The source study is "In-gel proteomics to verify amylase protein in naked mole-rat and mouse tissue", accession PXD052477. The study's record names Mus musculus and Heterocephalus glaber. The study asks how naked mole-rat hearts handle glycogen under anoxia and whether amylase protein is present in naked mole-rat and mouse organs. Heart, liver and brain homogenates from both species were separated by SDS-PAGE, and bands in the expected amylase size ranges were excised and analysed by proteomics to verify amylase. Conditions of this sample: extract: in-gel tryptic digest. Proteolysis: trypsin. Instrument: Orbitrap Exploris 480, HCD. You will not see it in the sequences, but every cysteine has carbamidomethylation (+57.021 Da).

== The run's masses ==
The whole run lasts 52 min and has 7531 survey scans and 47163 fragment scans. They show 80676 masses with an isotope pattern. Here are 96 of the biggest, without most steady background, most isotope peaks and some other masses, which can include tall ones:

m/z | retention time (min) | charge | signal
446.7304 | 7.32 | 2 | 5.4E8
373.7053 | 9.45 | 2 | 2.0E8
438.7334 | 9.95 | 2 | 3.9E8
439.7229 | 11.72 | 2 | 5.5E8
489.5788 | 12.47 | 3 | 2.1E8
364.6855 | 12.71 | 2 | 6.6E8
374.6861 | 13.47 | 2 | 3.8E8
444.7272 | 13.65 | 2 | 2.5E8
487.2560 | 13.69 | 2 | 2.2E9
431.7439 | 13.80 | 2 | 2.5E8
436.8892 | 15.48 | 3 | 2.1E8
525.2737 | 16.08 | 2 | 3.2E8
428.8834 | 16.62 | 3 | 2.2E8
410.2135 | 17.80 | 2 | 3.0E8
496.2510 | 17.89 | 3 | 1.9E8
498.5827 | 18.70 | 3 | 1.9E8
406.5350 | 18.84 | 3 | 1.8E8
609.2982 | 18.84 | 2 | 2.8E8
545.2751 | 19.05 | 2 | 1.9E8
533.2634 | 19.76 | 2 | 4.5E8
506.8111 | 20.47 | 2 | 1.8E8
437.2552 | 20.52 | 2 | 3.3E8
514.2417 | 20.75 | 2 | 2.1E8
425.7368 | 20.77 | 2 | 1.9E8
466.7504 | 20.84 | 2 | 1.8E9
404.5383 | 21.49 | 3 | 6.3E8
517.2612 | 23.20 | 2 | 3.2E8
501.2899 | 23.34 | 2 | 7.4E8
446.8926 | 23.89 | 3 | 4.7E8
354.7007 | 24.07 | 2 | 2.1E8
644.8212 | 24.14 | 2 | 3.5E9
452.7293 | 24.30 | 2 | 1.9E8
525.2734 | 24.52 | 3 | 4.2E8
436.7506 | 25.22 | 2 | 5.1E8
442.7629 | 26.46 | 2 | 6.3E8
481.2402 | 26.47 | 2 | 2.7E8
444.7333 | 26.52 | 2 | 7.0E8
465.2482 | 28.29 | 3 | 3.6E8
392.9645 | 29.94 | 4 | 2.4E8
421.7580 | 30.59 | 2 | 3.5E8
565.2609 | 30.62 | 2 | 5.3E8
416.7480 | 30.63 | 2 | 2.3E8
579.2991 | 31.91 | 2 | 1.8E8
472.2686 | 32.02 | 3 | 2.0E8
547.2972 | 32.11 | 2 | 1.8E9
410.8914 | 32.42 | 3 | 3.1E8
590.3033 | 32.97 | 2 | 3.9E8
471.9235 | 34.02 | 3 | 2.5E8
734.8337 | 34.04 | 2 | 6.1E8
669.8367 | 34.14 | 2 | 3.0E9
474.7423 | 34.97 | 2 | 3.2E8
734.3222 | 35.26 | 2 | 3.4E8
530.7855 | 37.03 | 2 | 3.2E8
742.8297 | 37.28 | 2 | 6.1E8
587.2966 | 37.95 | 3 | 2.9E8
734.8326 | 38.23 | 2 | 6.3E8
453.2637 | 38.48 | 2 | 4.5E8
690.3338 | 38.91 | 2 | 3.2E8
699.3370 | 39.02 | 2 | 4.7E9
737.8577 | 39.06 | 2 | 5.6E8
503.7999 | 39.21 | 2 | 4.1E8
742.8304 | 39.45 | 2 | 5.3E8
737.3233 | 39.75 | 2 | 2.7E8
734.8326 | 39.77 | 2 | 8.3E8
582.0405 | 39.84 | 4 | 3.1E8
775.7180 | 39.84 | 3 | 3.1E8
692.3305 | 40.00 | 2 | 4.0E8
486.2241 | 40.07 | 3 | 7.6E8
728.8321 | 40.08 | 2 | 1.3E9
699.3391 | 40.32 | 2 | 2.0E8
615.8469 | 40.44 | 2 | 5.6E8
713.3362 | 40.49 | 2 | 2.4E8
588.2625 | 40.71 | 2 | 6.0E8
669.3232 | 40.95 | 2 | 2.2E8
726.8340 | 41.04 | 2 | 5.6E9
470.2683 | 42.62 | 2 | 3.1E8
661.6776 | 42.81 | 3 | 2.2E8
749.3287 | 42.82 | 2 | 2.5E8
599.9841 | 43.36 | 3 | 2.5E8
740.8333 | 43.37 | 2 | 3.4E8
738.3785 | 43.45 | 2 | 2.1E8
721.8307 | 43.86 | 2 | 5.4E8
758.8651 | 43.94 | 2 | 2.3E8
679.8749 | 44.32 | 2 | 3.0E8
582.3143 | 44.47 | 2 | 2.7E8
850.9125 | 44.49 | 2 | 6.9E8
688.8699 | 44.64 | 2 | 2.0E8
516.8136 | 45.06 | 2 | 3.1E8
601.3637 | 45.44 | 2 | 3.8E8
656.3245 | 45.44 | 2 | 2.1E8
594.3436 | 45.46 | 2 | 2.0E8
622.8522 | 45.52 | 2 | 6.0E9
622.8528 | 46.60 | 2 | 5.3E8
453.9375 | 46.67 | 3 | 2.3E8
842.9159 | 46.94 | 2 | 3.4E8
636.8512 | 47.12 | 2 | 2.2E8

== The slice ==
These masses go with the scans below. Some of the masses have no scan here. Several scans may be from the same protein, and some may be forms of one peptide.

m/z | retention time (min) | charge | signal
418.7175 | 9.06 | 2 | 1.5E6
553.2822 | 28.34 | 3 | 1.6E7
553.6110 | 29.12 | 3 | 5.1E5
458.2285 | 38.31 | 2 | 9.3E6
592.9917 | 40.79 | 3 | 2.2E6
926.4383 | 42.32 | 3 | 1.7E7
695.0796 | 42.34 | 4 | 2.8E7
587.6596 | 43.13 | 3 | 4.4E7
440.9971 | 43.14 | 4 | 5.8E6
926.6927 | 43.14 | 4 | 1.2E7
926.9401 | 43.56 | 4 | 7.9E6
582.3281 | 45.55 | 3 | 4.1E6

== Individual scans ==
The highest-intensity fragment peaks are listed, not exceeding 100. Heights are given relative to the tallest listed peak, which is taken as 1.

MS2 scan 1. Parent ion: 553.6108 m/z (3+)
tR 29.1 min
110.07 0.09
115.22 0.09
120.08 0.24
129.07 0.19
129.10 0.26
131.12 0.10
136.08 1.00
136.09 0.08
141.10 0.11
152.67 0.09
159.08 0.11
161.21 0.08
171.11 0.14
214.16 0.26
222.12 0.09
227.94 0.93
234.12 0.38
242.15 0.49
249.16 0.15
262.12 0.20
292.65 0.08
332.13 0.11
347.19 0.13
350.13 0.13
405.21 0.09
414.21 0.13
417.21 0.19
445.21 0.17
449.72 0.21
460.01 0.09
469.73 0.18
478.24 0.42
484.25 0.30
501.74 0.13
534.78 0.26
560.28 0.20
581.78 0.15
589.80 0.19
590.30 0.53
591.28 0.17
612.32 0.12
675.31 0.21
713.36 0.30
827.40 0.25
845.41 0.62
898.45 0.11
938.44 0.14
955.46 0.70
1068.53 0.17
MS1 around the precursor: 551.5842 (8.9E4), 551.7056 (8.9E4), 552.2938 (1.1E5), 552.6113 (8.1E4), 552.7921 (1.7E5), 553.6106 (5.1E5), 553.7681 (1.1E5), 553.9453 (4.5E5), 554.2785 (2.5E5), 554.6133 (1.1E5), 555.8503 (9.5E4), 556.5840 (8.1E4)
Marked peaks:
* 110.07 = imm. H
* 129.07 = GA internal
* 129.10 = y1-18
* 136.08 = imm. Y
* 159.08 = a2
* 171.11 = IG internal
* 214.16 = LQ-28 internal
* 242.15 = LQ internal
* 332.13 = b3-18
* 347.19 = y3
* 350.13 = b3
* 414.21 = y7^2
* 445.21 = b4-18
* 449.72 = y8^2
* 469.73 = y9-17^2
* 478.24 = y9^2
* 484.25 = y4
* 534.78 = y10^2
* 589.80 = y11-18^2
* 590.30 = y11-17^2
* 591.28 = b5
* 612.32 = y5
* 713.36 = y6
* 827.40 = y7
* 898.45 = y8
* 938.44 = y9-17
* 955.46 = y9
* 1068.53 = y10
Leading candidate: EGYLQIGANTQHAQ(deam)K
Confidence: very likely
From: Carboxylic ester hydrolase (CES1, A0A0P6J660, Heterocephalus glaber)

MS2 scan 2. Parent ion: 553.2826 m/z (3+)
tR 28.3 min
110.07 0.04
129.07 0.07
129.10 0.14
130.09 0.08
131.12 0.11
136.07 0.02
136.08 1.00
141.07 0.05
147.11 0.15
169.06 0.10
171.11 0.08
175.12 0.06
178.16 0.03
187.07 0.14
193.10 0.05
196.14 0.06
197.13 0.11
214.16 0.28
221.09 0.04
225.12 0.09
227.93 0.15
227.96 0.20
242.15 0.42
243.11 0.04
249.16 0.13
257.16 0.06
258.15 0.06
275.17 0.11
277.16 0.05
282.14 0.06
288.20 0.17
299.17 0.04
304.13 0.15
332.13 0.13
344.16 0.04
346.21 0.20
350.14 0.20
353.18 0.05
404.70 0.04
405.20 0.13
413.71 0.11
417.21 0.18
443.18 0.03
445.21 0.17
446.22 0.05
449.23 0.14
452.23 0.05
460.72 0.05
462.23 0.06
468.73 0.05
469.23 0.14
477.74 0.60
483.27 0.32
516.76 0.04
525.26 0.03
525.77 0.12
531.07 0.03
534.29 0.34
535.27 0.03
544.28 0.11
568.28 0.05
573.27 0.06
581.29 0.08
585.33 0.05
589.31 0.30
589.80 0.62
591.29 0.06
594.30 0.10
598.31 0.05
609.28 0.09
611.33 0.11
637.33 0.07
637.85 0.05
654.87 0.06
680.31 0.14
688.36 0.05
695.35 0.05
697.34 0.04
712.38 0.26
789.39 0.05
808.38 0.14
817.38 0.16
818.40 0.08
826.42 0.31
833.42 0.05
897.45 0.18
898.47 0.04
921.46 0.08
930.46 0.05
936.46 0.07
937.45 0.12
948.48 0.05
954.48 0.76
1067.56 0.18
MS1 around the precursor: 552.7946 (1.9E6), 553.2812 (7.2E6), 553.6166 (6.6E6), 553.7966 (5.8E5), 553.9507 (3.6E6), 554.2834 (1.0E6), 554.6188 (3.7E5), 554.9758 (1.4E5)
Relative to scan 1, the neutral mass is about 0.98 Da lighter. Shared peaks include that scan's b3. Shifted by that mass: that scan's y3 to 346.21, y4 to 483.27, y5 to 611.33, y6 to 712.38, y7 to 826.42.
Marked peaks:
* 110.07 = imm. H
* 129.07 = GA internal
* 129.10 = y1-18
* 130.09 = y1-17
* 136.08 = imm. Y
* 147.11 = y1
* 169.06 = b2-18
* 171.11 = IG internal
* 187.07 = b2
* 193.10 = GY-28 internal
* 214.16 = LQ-28 internal
* 221.09 = GY internal
* 242.15 = LQ internal
* 243.11 = GAN internal
* 249.16 = YL-28 internal
* 257.16 = y2-18
* 258.15 = y2-17
* 275.17 = y2
* 277.16 = YL internal
* 299.17 = QIG internal
* 332.13 = b3-18
* 344.16 = NTQ internal
* 346.21 = y3
* 350.14 = b3
* 404.70 = y7-18^2
* 405.20 = y7-17^2
* 413.71 = y7^2
* 445.21 = b4-18
* 449.23 = y8^2
* 462.23 = GYLQ internal
* 468.73 = y9-18^2
* 469.23 = y9-17^2
* 477.74 = y9^2
* 483.27 = y4
* 525.77 = y10-17^2
* 534.29 = y10^2
* 573.27 = b5-18
* 589.31 = y11-18^2
* 589.80 = y11-17^2
* 594.30 = y5-17
* 598.31 = y11^2
* 611.33 = y5
* 695.35 = y6-17
* 712.38 = y6
* 826.42 = y7
* 897.45 = y8
* 936.46 = y9-18
* 937.45 = y9-17
* 954.48 = y9
* 1067.56 = y10
Leading candidate: EGYLQIGANTQHAQK
Confidence: near certain
From: Carboxylic ester hydrolase (CES1, A0A0P6J660, Heterocephalus glaber)

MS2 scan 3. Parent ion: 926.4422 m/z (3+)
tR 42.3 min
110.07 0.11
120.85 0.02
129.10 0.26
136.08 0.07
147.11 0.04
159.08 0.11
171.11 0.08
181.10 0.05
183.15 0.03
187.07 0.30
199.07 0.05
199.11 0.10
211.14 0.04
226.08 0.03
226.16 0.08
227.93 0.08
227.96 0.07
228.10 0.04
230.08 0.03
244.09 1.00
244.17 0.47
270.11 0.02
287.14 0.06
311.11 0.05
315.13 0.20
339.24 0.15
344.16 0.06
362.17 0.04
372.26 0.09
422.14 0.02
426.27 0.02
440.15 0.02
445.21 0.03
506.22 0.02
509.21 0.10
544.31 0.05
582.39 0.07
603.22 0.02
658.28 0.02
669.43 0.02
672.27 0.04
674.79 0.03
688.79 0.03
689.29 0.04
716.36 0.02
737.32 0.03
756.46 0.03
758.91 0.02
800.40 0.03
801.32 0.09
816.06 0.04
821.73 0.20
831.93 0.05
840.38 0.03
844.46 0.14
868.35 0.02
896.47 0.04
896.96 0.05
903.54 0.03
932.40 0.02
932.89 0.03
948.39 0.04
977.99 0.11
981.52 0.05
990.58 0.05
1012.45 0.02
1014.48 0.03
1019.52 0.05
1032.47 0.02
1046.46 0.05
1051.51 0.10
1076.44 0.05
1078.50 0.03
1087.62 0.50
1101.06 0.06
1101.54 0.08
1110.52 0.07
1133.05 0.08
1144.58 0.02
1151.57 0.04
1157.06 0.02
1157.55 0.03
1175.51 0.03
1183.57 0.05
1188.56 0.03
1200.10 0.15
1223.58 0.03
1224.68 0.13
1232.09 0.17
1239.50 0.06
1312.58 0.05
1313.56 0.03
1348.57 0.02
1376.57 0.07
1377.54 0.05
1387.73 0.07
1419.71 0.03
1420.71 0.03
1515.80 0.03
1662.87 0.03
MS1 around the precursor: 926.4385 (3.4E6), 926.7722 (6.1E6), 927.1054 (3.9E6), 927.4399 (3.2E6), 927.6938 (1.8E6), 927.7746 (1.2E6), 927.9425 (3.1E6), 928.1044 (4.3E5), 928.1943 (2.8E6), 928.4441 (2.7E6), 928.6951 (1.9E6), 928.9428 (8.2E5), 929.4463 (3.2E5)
Marked peaks:
* 110.07 = imm. H
* 129.10 = y1-18
* 136.08 = imm. Y
* 147.11 = y1
* 159.08 = a2
* 171.11 = PT-28 internal
* 181.10 = PT-18 internal
* 183.15 = PL-28 internal
* 187.07 = b2
* 199.11 = PT internal
* 211.14 = PL internal
* 226.08 = b3-18
* 226.16 = y2-18
* 244.09 = b3
* 244.17 = y2
* 287.14 = a4
* 311.11 = YM(ox) internal
* 315.13 = b4
* 339.24 = PLK internal
* 344.16 = PTY-18 internal
* 362.17 = PTY internal
* 372.26 = y3
* 422.14 = M(ox)YE-18 internal
* 426.27 = SPLK internal
* 440.15 = M(ox)YE internal
* 506.22 = PSFSS internal
* 509.21 = PTYM(ox) internal
* 544.31 = y10^2
* 582.39 = y5
* 658.28 = b7-18
* 669.43 = y6
* 672.27 = PTYM(ox)Y internal
* 756.46 = y7
* 801.32 = PTYM(ox)YE internal
* 831.93 = y14^2
* 896.47 = y15^2
* 903.54 = y8
* 977.99 = y16^2
* 990.58 = y9
* 1051.51 = y17^2
* 1087.62 = y10
* 1133.05 = y18^2
* 1151.57 = y19-64^2
* 1183.57 = y19^2
* 1200.10 = y20-64^2
* 1223.58 = y20-17^2
* 1224.68 = y11
* 1232.09 = y20^2
* 1387.73 = y12
* 1515.80 = y13
* 1662.87 = y14
Leading candidate: DAGAPTYM(ox)YEFQYHPSFSSPLKPK
Confidence: very likely
From: Carboxylic ester hydrolase (CES1, A0A0P6J660, Heterocephalus glaber)

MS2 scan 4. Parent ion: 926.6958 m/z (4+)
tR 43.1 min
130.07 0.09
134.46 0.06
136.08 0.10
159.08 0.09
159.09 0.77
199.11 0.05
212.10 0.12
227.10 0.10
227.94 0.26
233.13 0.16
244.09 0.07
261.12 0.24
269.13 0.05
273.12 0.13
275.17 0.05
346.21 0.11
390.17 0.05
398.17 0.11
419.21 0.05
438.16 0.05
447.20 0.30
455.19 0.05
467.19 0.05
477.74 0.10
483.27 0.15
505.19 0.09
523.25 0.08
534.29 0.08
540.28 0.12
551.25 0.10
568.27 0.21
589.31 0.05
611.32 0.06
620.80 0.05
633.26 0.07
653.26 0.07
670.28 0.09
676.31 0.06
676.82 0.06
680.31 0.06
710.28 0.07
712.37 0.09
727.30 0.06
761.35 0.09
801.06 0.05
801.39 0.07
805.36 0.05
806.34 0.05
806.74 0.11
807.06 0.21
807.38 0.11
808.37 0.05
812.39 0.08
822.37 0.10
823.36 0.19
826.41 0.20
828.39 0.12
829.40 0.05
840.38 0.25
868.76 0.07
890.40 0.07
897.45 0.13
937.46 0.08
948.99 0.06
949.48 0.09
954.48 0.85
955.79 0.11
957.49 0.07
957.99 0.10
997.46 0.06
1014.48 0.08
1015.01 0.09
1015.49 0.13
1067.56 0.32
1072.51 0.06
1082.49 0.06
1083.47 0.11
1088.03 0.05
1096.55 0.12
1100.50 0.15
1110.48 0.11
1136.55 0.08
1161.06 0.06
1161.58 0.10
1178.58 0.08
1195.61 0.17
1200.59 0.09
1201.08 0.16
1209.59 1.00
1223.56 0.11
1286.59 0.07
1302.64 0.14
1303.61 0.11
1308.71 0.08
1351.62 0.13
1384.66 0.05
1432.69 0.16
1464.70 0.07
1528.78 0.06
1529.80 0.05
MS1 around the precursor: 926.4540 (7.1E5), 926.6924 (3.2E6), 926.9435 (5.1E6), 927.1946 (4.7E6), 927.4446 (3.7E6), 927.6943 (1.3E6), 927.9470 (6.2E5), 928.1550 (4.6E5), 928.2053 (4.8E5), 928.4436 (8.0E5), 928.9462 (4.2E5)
Compared with scan 2, this peptide measures about 2045.93 Da heavier. The peaks in common include scan 2's y5, y6, y7, y8, y9, y9^2, y10 and y10^2.
Marked peaks:
* 136.08 = imm. Y
* 159.08 = b2
* 159.09 = imm. W
* 199.11 = PE-28 internal
* 212.10 = NP internal
* 227.10 = PE internal
* 233.13 = PY-28 internal
* 244.09 = DQ internal
* 261.12 = PY internal
* 269.13 = GNP internal
* 273.12 = b3
* 275.17 = y2
* 346.21 = y3
* 390.17 = PEY internal
* 398.17 = PNGE internal
* 447.20 = PYW internal
* 455.19 = PNGEG internal
* 467.19 = b5-17
* 477.74 = y9^2
* 483.27 = y4
* 534.29 = y10^2
* 568.27 = PNGEGL internal
* 589.31 = y11-18^2
* 611.32 = y5
* 633.26 = PEYDQ internal
* 653.26 = b7-17
* 670.28 = b7
* 710.28 = b8-17
* 712.37 = y6
* 727.30 = b8
* 761.35 = PEYDQK internal
* 806.74 = y21^3
* 812.39 = a9
* 822.37 = b9-18
* 823.36 = b9-17
* 826.41 = y7
* 829.40 = y15^2
* 840.38 = b9
* 868.76 = y22^3
* 897.45 = y8
* 937.46 = y9-17
* 948.99 = y17-17^2
* 954.48 = y9
* 957.49 = y17^2
* 957.99 = y17^2 isotope
* 1015.01 = y18^2
* 1067.56 = y10
* 1072.51 = a11
* 1082.49 = b11-18
* 1083.47 = b11-17
* 1088.03 = y19-17^2
* 1096.55 = y19^2
* 1100.50 = b11
* 1161.06 = y20^2
* 1178.58 = y11-17
* 1195.61 = y11
* 1200.59 = y21-18^2
* 1201.08 = y21-17^2
* 1209.59 = y21^2
* 1286.59 = b12
* 1302.64 = y22^2
* 1308.71 = y12
* 1432.69 = y24^2
* 1528.78 = y14
Leading candidate: TGNPNGEGLPYWPEYDQKEGYLQIGANTQHAQK
Confidence: near certain
From: Carboxylic ester hydrolase (CES1, A0A0P6J660, Heterocephalus glaber)

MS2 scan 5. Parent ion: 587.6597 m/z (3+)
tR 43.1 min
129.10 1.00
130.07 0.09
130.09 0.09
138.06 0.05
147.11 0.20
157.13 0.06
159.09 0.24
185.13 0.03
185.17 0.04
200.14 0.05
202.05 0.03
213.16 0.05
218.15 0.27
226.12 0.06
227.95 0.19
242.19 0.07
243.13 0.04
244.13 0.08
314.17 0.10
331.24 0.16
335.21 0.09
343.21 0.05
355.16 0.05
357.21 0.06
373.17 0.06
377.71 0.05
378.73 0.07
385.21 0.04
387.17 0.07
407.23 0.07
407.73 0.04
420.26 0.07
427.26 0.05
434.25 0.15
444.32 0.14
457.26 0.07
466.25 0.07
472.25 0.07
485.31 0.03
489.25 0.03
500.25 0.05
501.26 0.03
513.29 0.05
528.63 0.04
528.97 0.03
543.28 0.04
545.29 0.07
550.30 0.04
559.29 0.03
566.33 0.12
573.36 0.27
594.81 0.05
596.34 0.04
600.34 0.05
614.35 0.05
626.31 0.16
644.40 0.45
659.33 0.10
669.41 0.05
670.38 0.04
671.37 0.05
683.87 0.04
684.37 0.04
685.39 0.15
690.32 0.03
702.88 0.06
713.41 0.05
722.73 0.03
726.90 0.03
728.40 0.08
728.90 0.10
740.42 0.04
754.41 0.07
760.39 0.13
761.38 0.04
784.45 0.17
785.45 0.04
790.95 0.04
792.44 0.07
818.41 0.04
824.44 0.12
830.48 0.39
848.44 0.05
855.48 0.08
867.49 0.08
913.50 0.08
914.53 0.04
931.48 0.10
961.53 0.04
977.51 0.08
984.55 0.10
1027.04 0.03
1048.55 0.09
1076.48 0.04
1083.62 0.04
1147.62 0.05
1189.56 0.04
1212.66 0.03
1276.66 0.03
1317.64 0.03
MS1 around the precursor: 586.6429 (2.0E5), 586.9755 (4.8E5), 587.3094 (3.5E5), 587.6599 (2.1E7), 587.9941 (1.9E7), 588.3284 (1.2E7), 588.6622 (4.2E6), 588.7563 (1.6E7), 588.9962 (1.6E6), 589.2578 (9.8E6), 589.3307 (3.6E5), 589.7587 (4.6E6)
Marked peaks:
* 129.10 = y1-18
* 130.09 = y1-17
* 147.11 = y1
* 157.13 = LA-28 internal
* 159.09 = imm. W
* 185.13 = LA internal
* 200.14 = y2-18
* 218.15 = y2
* 242.19 = b2
* 243.13 = EI internal
* 244.13 = KD internal
* 314.17 = AEI internal
* 331.24 = y3
* 355.16 = DKE-18 internal
* 357.21 = b3
* 373.17 = DKE internal
* 387.17 = WAE internal
* 407.23 = y7-17^2
* 427.26 = AEIL internal
* 444.32 = y4
* 466.25 = b8^2
* 485.31 = b4
* 500.25 = WAEI internal
* 559.29 = b9^2
* 566.33 = precursor-64^3
* 573.36 = y5
* 594.81 = b10^2
* 596.34 = b5-18
* 614.35 = b5
* 644.40 = y6
* 659.33 = b11^2
* 702.88 = y12^2
* 713.41 = b6
* 728.40 = y13-64^2
* 728.90 = y13-64^2 isotope
* 760.39 = y13^2
* 784.45 = b7
* 792.44 = y14-64^2
* 824.44 = y14^2
* 830.48 = y7
* 867.49 = b8-64
* 931.48 = b8
* 977.51 = y8
* 984.55 = y9-64
* 1048.55 = y9
* 1083.62 = y10-64
* 1147.62 = y10
* 1212.66 = y11-64
* 1276.66 = y11
* 1317.64 = b11
Leading candidate: LKDKEVAM(ox)WAEILAK
Confidence: near certain
From: Carboxylic ester hydrolase (CES1, A0A0P6J660, Heterocephalus glaber)

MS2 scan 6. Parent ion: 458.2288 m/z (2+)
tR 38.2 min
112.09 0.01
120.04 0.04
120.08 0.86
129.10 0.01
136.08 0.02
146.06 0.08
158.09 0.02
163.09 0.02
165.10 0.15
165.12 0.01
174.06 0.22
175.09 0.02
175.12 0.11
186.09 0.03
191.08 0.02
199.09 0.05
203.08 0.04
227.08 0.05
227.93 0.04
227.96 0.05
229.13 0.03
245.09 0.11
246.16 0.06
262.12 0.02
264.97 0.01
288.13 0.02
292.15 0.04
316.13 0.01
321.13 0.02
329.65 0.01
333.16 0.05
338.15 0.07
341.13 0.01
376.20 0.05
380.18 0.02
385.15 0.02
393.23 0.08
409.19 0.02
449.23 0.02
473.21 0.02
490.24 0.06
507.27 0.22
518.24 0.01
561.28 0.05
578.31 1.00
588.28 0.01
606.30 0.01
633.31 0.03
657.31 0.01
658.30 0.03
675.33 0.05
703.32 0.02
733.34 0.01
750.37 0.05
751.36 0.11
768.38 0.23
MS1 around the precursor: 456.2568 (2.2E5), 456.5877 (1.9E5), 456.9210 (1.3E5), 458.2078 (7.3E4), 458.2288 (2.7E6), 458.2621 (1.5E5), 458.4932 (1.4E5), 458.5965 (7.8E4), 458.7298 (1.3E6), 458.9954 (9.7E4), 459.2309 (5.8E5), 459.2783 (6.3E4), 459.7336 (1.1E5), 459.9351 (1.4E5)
Marked peaks:
* 112.09 = imm. R-17
* 120.08 = imm. F
* 158.09 = y1-17
* 175.12 = y1
* 186.09 = AN internal
* 229.13 = y2-17
* 246.16 = y2
* 262.12 = W(kyn)A internal
* 333.16 = ANF internal
* 338.15 = b2
* 376.20 = y3-17
* 393.23 = y3
* 409.19 = b3
* 449.23 = precursor-18^2
* 490.24 = y4-17
* 507.27 = y4
* 561.28 = y5-17
* 578.31 = y5
* 751.36 = y6-17
* 768.38 = y6
Leading candidate: FW(kyn)ANFAR
Confidence: very likely
From: Carboxylic ester hydrolase (CES1, A0A0P6J660, Heterocephalus glaber) (or a close relative)

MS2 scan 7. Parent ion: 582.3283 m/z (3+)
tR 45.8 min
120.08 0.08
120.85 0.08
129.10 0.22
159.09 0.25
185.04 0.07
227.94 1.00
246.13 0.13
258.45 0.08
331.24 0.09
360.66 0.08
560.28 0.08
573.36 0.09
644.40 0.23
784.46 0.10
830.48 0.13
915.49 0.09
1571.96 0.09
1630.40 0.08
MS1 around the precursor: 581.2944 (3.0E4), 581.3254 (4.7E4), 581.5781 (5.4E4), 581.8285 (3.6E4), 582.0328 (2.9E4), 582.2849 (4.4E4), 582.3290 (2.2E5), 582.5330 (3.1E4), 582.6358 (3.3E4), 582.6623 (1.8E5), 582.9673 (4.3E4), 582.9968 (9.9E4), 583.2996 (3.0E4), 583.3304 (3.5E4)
Relative to scan 5, the neutral mass is about 15.99 Da lighter. Recurring here: that scan's b7, y3, y5, y6 and y7. Moved by the same mass: that scan's b8 to 915.49.
Marked peaks:
* 129.10 = y1-18
* 159.09 = imm. W
* 331.24 = y3
* 573.36 = y5
* 644.40 = y6
* 784.46 = b7
* 830.48 = y7
* 915.49 = b8
Leading candidate: LKDKEVAMWAEILAK
Confidence: very likely
From: Carboxylic ester hydrolase (CES1, A0A0P6J660, Heterocephalus glaber)

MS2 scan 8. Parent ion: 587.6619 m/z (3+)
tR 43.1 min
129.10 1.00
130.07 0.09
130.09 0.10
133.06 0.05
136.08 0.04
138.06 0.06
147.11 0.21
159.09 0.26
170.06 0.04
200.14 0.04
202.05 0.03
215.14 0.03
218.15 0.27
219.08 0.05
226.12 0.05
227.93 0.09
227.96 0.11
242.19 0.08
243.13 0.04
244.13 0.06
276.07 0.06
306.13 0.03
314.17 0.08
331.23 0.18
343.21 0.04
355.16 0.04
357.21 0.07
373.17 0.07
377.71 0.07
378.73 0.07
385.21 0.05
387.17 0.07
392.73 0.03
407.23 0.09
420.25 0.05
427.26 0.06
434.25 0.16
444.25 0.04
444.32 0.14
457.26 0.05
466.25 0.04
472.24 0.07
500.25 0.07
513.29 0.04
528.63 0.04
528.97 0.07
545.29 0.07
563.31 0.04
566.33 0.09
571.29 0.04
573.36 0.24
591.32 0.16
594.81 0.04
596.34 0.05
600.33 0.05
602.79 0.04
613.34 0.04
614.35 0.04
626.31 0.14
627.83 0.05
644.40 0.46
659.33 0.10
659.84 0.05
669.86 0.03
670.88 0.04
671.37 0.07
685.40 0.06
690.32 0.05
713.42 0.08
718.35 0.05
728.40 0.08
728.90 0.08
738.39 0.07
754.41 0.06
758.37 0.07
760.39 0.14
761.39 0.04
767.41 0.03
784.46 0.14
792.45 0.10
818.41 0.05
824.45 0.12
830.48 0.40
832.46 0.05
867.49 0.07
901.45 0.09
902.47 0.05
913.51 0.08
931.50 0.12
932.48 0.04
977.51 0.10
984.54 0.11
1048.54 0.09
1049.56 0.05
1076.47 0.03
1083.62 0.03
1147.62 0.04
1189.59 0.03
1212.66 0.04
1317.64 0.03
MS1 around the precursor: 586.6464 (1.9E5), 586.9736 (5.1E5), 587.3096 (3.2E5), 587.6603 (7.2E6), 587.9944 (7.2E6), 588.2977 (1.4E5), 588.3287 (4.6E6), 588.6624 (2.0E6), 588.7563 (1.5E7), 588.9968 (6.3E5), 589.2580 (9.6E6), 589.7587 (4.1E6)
Same precursor as scan 5 and at about the same time. Shared peaks include that scan's y5, y6, y7, y8, y9, y10, y13^2 and y14^2.
Marked peaks:
* 129.10 = y1-18
* 130.09 = y1-17
* 147.11 = y1
* 159.09 = imm. W
* 200.14 = y2-18
* 215.14 = EI-28 internal
* 218.15 = y2
* 219.08 = AM(ox) internal
* 242.19 = b2
* 243.13 = EI internal
* 244.13 = KD internal
* 314.17 = AEI internal
* 331.23 = y3
* 355.16 = DKE-18 internal
* 357.21 = b3
* 373.17 = DKE internal
* 387.17 = WAE internal
* 392.73 = b7^2
* 407.23 = y7-17^2
* 427.26 = AEIL internal
* 444.32 = y4
* 466.25 = b8^2
* 472.24 = DKEV internal
* 500.25 = WAEI internal
* 566.33 = precursor-64^3
* 573.36 = y5
* 594.81 = b10^2
* 596.34 = b5-18
* 614.35 = b5
* 644.40 = y6
* 659.33 = b11^2
* 713.42 = b6
* 728.40 = y13-64^2
* 728.90 = y13-64^2 isotope
* 760.39 = y13^2
* 784.46 = b7
* 792.45 = y14-64^2
* 824.45 = y14^2
* 830.48 = y7
* 867.49 = b8-64
* 913.51 = y8-64
* 931.50 = b8
* 977.51 = y8
* 1048.54 = y9
* 1083.62 = y10-64
* 1147.62 = y10
* 1212.66 = y11-64
* 1317.64 = b11
Leading candidate: LKDKEVAM(ox)WAEILAK
Confidence: near certain
From: Carboxylic ester hydrolase (CES1, A0A0P6J660, Heterocephalus glaber)

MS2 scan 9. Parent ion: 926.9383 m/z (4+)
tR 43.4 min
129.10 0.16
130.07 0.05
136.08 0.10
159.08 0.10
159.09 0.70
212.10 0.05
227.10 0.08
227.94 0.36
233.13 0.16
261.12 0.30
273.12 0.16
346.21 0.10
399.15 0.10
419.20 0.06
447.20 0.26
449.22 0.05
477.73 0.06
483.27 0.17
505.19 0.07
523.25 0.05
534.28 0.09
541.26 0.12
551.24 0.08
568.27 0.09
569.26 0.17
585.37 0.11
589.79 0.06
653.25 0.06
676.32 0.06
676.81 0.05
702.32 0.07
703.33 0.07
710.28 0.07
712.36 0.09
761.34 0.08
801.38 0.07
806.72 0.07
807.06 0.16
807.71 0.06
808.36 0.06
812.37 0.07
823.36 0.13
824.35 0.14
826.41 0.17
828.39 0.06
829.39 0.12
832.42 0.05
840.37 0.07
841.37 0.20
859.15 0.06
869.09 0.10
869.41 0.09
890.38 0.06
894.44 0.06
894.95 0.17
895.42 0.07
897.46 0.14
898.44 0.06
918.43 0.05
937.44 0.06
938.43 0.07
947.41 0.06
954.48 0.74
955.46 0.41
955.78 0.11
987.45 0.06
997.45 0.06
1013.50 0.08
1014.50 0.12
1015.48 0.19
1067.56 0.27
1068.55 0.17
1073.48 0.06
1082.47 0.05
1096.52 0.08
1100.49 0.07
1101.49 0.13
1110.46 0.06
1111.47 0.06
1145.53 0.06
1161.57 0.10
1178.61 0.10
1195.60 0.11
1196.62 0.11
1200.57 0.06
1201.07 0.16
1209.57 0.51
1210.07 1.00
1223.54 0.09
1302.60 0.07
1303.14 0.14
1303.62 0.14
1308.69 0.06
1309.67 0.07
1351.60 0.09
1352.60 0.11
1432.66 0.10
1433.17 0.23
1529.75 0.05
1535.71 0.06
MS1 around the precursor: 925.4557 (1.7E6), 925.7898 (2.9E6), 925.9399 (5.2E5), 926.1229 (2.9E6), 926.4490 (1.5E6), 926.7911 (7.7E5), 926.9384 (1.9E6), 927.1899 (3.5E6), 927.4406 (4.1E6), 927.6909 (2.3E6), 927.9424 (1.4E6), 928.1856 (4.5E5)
Relative to scan 4, the neutral mass is about 0.97 Da heavier. The peaks in common include that scan's y9^2, y10, y10^2, y11, y12, y21^2, y21^3 and y24^2. Shifted by that mass: that scan's b11 to 1101.49.
Marked peaks:
* 129.10 = y1-18
* 136.08 = imm. Y
* 159.08 = b2
* 159.09 = imm. W
* 212.10 = NP internal
* 227.10 = PE internal
* 233.13 = PY-28 internal
* 261.12 = PY internal
* 273.12 = b3
* 346.21 = y3
* 399.15 = PN(deam)GE internal
* 447.20 = PYW internal
* 449.22 = y8^2
* 477.73 = y9^2
* 483.27 = y4
* 505.19 = PEYD internal
* 534.28 = y10^2
* 589.79 = y11-17^2
* 653.25 = b7-18
* 710.28 = b8-18
* 712.36 = y6
* 761.34 = PEYDQK internal
* 806.72 = y21^3
* 807.06 = y21^3 isotope
* 823.36 = b9-18
* 824.35 = b9-17
* 826.41 = y7
* 841.37 = b9
* 897.46 = y8
* 937.44 = y9-17
* 938.43 = b10
* 954.48 = y9
* 955.46 = y24^3
* 1067.56 = y10
* 1073.48 = a11
* 1096.52 = y19^2
* 1101.49 = b11
* 1178.61 = y11-17
* 1195.60 = y11
* 1200.57 = y21-18^2
* 1201.07 = y21-17^2
* 1209.57 = y21^2
* 1210.07 = y21^2 isotope
* 1302.60 = y22^2
* 1308.69 = y12
* 1432.66 = y24^2
* 1433.17 = y24^2 isotope
Leading candidate: TGNPN(deam)GEGLPYWPEYDQKEGYLQIGANTQHAQK
Confidence: very likely
From: Carboxylic ester hydrolase (CES1, A0A0P6J660, Heterocephalus glaber)

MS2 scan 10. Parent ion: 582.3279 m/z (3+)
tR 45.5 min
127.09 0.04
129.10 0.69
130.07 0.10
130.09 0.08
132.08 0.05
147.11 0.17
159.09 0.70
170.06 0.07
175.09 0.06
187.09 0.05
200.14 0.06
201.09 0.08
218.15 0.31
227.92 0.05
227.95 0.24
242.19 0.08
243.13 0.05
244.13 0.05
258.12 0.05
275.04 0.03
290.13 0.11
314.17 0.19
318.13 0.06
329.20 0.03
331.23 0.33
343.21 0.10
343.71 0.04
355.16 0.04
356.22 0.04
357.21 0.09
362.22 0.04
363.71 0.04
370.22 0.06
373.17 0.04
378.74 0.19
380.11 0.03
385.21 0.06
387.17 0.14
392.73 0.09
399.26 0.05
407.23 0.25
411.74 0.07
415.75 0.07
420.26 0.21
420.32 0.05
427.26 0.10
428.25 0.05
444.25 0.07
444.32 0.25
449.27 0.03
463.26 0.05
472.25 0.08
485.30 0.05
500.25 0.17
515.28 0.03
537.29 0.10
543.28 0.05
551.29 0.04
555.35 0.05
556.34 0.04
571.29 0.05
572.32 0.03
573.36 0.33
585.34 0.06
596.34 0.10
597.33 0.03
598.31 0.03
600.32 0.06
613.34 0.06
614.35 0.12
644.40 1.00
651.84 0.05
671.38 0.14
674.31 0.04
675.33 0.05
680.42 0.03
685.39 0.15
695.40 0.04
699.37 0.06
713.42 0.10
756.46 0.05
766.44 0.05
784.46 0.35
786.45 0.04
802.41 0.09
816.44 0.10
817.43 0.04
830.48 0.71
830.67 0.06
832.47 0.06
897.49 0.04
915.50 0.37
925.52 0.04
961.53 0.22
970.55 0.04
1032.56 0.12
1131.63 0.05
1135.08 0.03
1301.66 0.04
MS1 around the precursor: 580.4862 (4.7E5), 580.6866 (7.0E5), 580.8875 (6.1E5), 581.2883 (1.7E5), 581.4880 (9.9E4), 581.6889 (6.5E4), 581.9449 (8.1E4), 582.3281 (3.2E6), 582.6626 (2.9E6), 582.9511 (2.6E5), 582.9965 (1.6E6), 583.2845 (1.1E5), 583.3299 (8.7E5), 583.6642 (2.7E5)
The same precursor as scan 7 and at about the same time. Shared peaks include scan 7's b7, b8, y3, y5, y6 and y7.
Marked peaks:
* 129.10 = y1-18
* 130.09 = y1-17
* 147.11 = y1
* 159.09 = imm. W
* 200.14 = y2-18
* 201.09 = AE internal
* 218.15 = y2
* 242.19 = b2
* 243.13 = EI internal
* 244.13 = KD internal
* 258.12 = WA internal
* 290.13 = MW-28 internal
* 314.17 = AEI internal
* 318.13 = MW internal
* 331.23 = y3
* 356.22 = EIL internal
* 357.21 = b3
* 387.17 = WAE internal
* 392.73 = b7^2
* 407.23 = y7-17^2
* 415.75 = y7^2
* 427.26 = AEIL internal
* 428.25 = KEVA internal
* 444.32 = y4
* 485.30 = b4
* 551.29 = b9^2
* 555.35 = y5-18
* 556.34 = y5-17
* 573.36 = y5
* 596.34 = b5-18
* 597.33 = b5-17
* 614.35 = b5
* 644.40 = y6
* 695.40 = b6-18
* 699.37 = b12-17^2
* 713.42 = b6
* 756.46 = a7
* 766.44 = b7-18
* 784.46 = b7
* 816.44 = y14^2
* 830.48 = y7
* 897.49 = b8-18
* 915.50 = b8
* 961.53 = y8
* 1032.56 = y9
* 1131.63 = y10
* 1301.66 = b11
Leading candidate: LKDKEVAMWAEILAK
Confidence: near certain
From: Carboxylic ester hydrolase (CES1, A0A0P6J660, Heterocephalus glaber)

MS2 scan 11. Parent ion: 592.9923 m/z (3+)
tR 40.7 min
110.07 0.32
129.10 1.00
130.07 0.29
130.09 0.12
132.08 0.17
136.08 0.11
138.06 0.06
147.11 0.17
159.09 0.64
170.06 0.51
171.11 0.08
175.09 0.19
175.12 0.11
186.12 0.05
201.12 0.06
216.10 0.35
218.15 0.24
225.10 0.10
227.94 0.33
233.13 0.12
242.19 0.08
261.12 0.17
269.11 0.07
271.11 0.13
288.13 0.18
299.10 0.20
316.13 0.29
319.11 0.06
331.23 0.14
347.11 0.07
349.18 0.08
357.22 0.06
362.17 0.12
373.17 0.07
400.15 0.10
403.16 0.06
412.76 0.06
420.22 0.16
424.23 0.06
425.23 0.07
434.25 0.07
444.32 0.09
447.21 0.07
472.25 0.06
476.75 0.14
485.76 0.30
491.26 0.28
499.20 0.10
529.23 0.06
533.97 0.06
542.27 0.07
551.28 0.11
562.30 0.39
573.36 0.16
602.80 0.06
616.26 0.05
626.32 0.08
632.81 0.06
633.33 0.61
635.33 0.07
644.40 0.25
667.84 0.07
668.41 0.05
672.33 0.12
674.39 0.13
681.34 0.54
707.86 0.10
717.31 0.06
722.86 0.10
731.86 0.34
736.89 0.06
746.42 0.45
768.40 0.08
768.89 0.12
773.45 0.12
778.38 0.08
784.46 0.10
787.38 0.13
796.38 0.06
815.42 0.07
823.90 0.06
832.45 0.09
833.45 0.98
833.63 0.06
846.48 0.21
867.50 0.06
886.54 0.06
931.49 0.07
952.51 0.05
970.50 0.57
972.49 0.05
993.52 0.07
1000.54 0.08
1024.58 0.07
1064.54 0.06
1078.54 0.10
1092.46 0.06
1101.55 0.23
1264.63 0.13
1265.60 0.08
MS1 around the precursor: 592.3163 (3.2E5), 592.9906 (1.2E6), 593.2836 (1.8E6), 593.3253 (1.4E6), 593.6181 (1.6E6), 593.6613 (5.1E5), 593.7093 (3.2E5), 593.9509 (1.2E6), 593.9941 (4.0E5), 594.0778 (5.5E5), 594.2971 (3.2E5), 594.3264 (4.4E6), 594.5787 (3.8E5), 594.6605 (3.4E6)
Compared with scan 8, the neutral mass is about 15.99 Da heavier. The peaks in common include that scan's b7, b8, y1, y2, y3, y4, y5 and y6. Moved by the same mass, divided by the ion's charge: scan 8's b10^2 to 602.80, y7 to 846.48, y8 to 993.52, y9 to 1064.54, y13^2 to 768.40.
Marked peaks:
* 129.10 = y1-18
* 130.09 = y1-17
* 147.11 = y1
* 159.09 = imm. W
* 201.12 = y2-17
* 218.15 = y2
* 242.19 = b2
* 331.23 = y3
* 357.22 = b3
* 444.32 = y4
* 573.36 = y5
* 602.80 = b10^2
* 644.40 = y6
* 768.40 = y13^2
* 784.46 = b7
* 832.45 = y14^2
* 846.48 = y7
* 931.49 = b8
* 993.52 = y8
* 1064.54 = y9
Leading candidate: LKDKEVAM(ox)W(ox)AEILAK
Confidence: very likely
From: Carboxylic ester hydrolase (CES1, A0A0P6J660, Heterocephalus glaber)

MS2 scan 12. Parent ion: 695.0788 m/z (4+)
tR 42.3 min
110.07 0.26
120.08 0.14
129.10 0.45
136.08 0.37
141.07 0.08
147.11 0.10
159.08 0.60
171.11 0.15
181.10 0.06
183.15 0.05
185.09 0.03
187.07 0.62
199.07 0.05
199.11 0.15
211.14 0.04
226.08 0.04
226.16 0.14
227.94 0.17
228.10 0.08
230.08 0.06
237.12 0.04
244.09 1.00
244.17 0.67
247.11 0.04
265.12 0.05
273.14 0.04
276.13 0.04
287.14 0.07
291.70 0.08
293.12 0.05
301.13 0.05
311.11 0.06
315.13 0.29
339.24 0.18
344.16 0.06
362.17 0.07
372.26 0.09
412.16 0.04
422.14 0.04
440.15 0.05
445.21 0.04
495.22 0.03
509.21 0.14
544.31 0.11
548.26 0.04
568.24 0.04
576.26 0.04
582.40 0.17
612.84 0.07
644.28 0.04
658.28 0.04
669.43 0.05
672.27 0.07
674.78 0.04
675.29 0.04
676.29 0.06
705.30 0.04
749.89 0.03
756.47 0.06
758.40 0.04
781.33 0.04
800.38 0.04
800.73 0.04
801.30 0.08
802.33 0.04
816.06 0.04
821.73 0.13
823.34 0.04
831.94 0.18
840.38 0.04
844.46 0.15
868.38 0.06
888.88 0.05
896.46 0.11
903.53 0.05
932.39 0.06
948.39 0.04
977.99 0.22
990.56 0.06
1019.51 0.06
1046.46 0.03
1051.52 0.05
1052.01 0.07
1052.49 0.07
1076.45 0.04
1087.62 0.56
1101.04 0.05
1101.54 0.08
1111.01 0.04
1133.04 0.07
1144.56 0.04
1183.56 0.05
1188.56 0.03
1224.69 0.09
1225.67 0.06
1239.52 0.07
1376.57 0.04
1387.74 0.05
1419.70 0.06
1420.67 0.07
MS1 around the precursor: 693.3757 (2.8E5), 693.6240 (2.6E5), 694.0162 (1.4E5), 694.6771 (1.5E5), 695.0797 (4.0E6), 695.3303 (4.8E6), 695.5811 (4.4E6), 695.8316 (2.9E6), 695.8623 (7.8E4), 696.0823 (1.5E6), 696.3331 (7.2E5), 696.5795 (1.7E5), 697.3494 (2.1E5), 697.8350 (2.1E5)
The same neutral mass as scan 3, at another charge and at about the same time. The peaks in common include scan 3's y11, y12, y14^2, y15^2, y16^2, y17^2, y18^2 and y19^2.
Marked peaks:
* 110.07 = imm. H
* 120.08 = imm. F
* 129.10 = y1-18
* 136.08 = imm. Y
* 147.11 = y1
* 159.08 = a2
* 171.11 = PT-28 internal
* 181.10 = PT-18 internal
* 183.15 = PL-28 internal
* 185.09 = PS internal
* 187.07 = b2
* 199.11 = PT internal
* 211.14 = PL internal
* 226.08 = b3-18
* 226.16 = y2-18
* 237.12 = TY-28 internal
* 244.09 = b3
* 244.17 = y2
* 247.11 = TY-18 internal
* 265.12 = TY internal
* 273.14 = YH-28 internal
* 276.13 = FQ internal
* 287.14 = a4
* 291.70 = y5^2
* 293.12 = YE internal
* 301.13 = YH internal
* 311.11 = YM(ox) internal
* 315.13 = b4
* 339.24 = PLK internal
* 344.16 = PTY-18 internal
* 362.17 = PTY internal
* 372.26 = y3
* 495.22 = b6-18
* 509.21 = PTYM(ox) internal
* 544.31 = y10^2
* 568.24 = YEFQ internal
* 576.26 = FQYH internal
* 582.40 = y5
* 612.84 = y11^2
* 658.28 = b7-18
* 669.43 = y6
* 672.27 = PTYM(ox)Y internal
* 676.29 = b7
* 749.89 = y13-17^2
* 756.47 = y7
* 758.40 = y13^2
* 821.73 = y20^3
* 823.34 = b8
* 831.94 = y14^2
* 896.46 = y15^2
* 903.53 = y8
* 977.99 = y16^2
* 990.56 = y9
* 1019.51 = y17-64^2
* 1051.52 = y17^2
* 1087.62 = y10
* 1101.04 = y18-64^2
* 1101.54 = y18-64^2 isotope
* 1133.04 = y18^2
* 1183.56 = y19^2
* 1224.69 = y11
* 1387.74 = y12
Leading candidate: DAGAPTYM(ox)YEFQYHPSFSSPLKPK
Confidence: near certain
From: Carboxylic ester hydrolase (CES1, A0A0P6J660, Heterocephalus glaber)

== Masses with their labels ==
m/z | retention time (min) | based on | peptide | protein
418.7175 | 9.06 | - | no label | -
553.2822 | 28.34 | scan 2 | EGYLQIGANTQHAQK | CES1
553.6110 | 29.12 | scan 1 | EGYLQIGANTQHAQ(deam)K | CES1
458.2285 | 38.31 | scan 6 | FW(kyn)ANFAR | CES1 (or a close relative)
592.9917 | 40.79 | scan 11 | LKDKEVAM(ox)W(ox)AEILAK | CES1
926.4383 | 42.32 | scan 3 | DAGAPTYM(ox)YEFQYHPSFSSPLKPK | CES1
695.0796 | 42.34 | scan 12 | DAGAPTYM(ox)YEFQYHPSFSSPLKPK | CES1
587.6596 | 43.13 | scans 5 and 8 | LKDKEVAM(ox)WAEILAK | CES1
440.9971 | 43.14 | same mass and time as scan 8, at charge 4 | LKDKEVAM(ox)WAEILAK | CES1
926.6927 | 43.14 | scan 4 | TGNPNGEGLPYWPEYDQKEGYLQIGANTQHAQK | CES1
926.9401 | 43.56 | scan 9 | TGNPN(deam)GEGLPYWPEYDQKEGYLQIGANTQHAQK | CES1
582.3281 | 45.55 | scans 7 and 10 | LKDKEVAMWAEILAK | CES1

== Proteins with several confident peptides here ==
- Scans 1, 2, 3, 4, 5, 6, 7, 8, 9, 10, 11 and 12: 5 peptides of Carboxylic ester hydrolase (CES1, A0A0P6J660, Heterocephalus glaber). These scans cover residues 436-459 and 496-550 of its 564 residues. 1 of the peptides could also come from a close relative.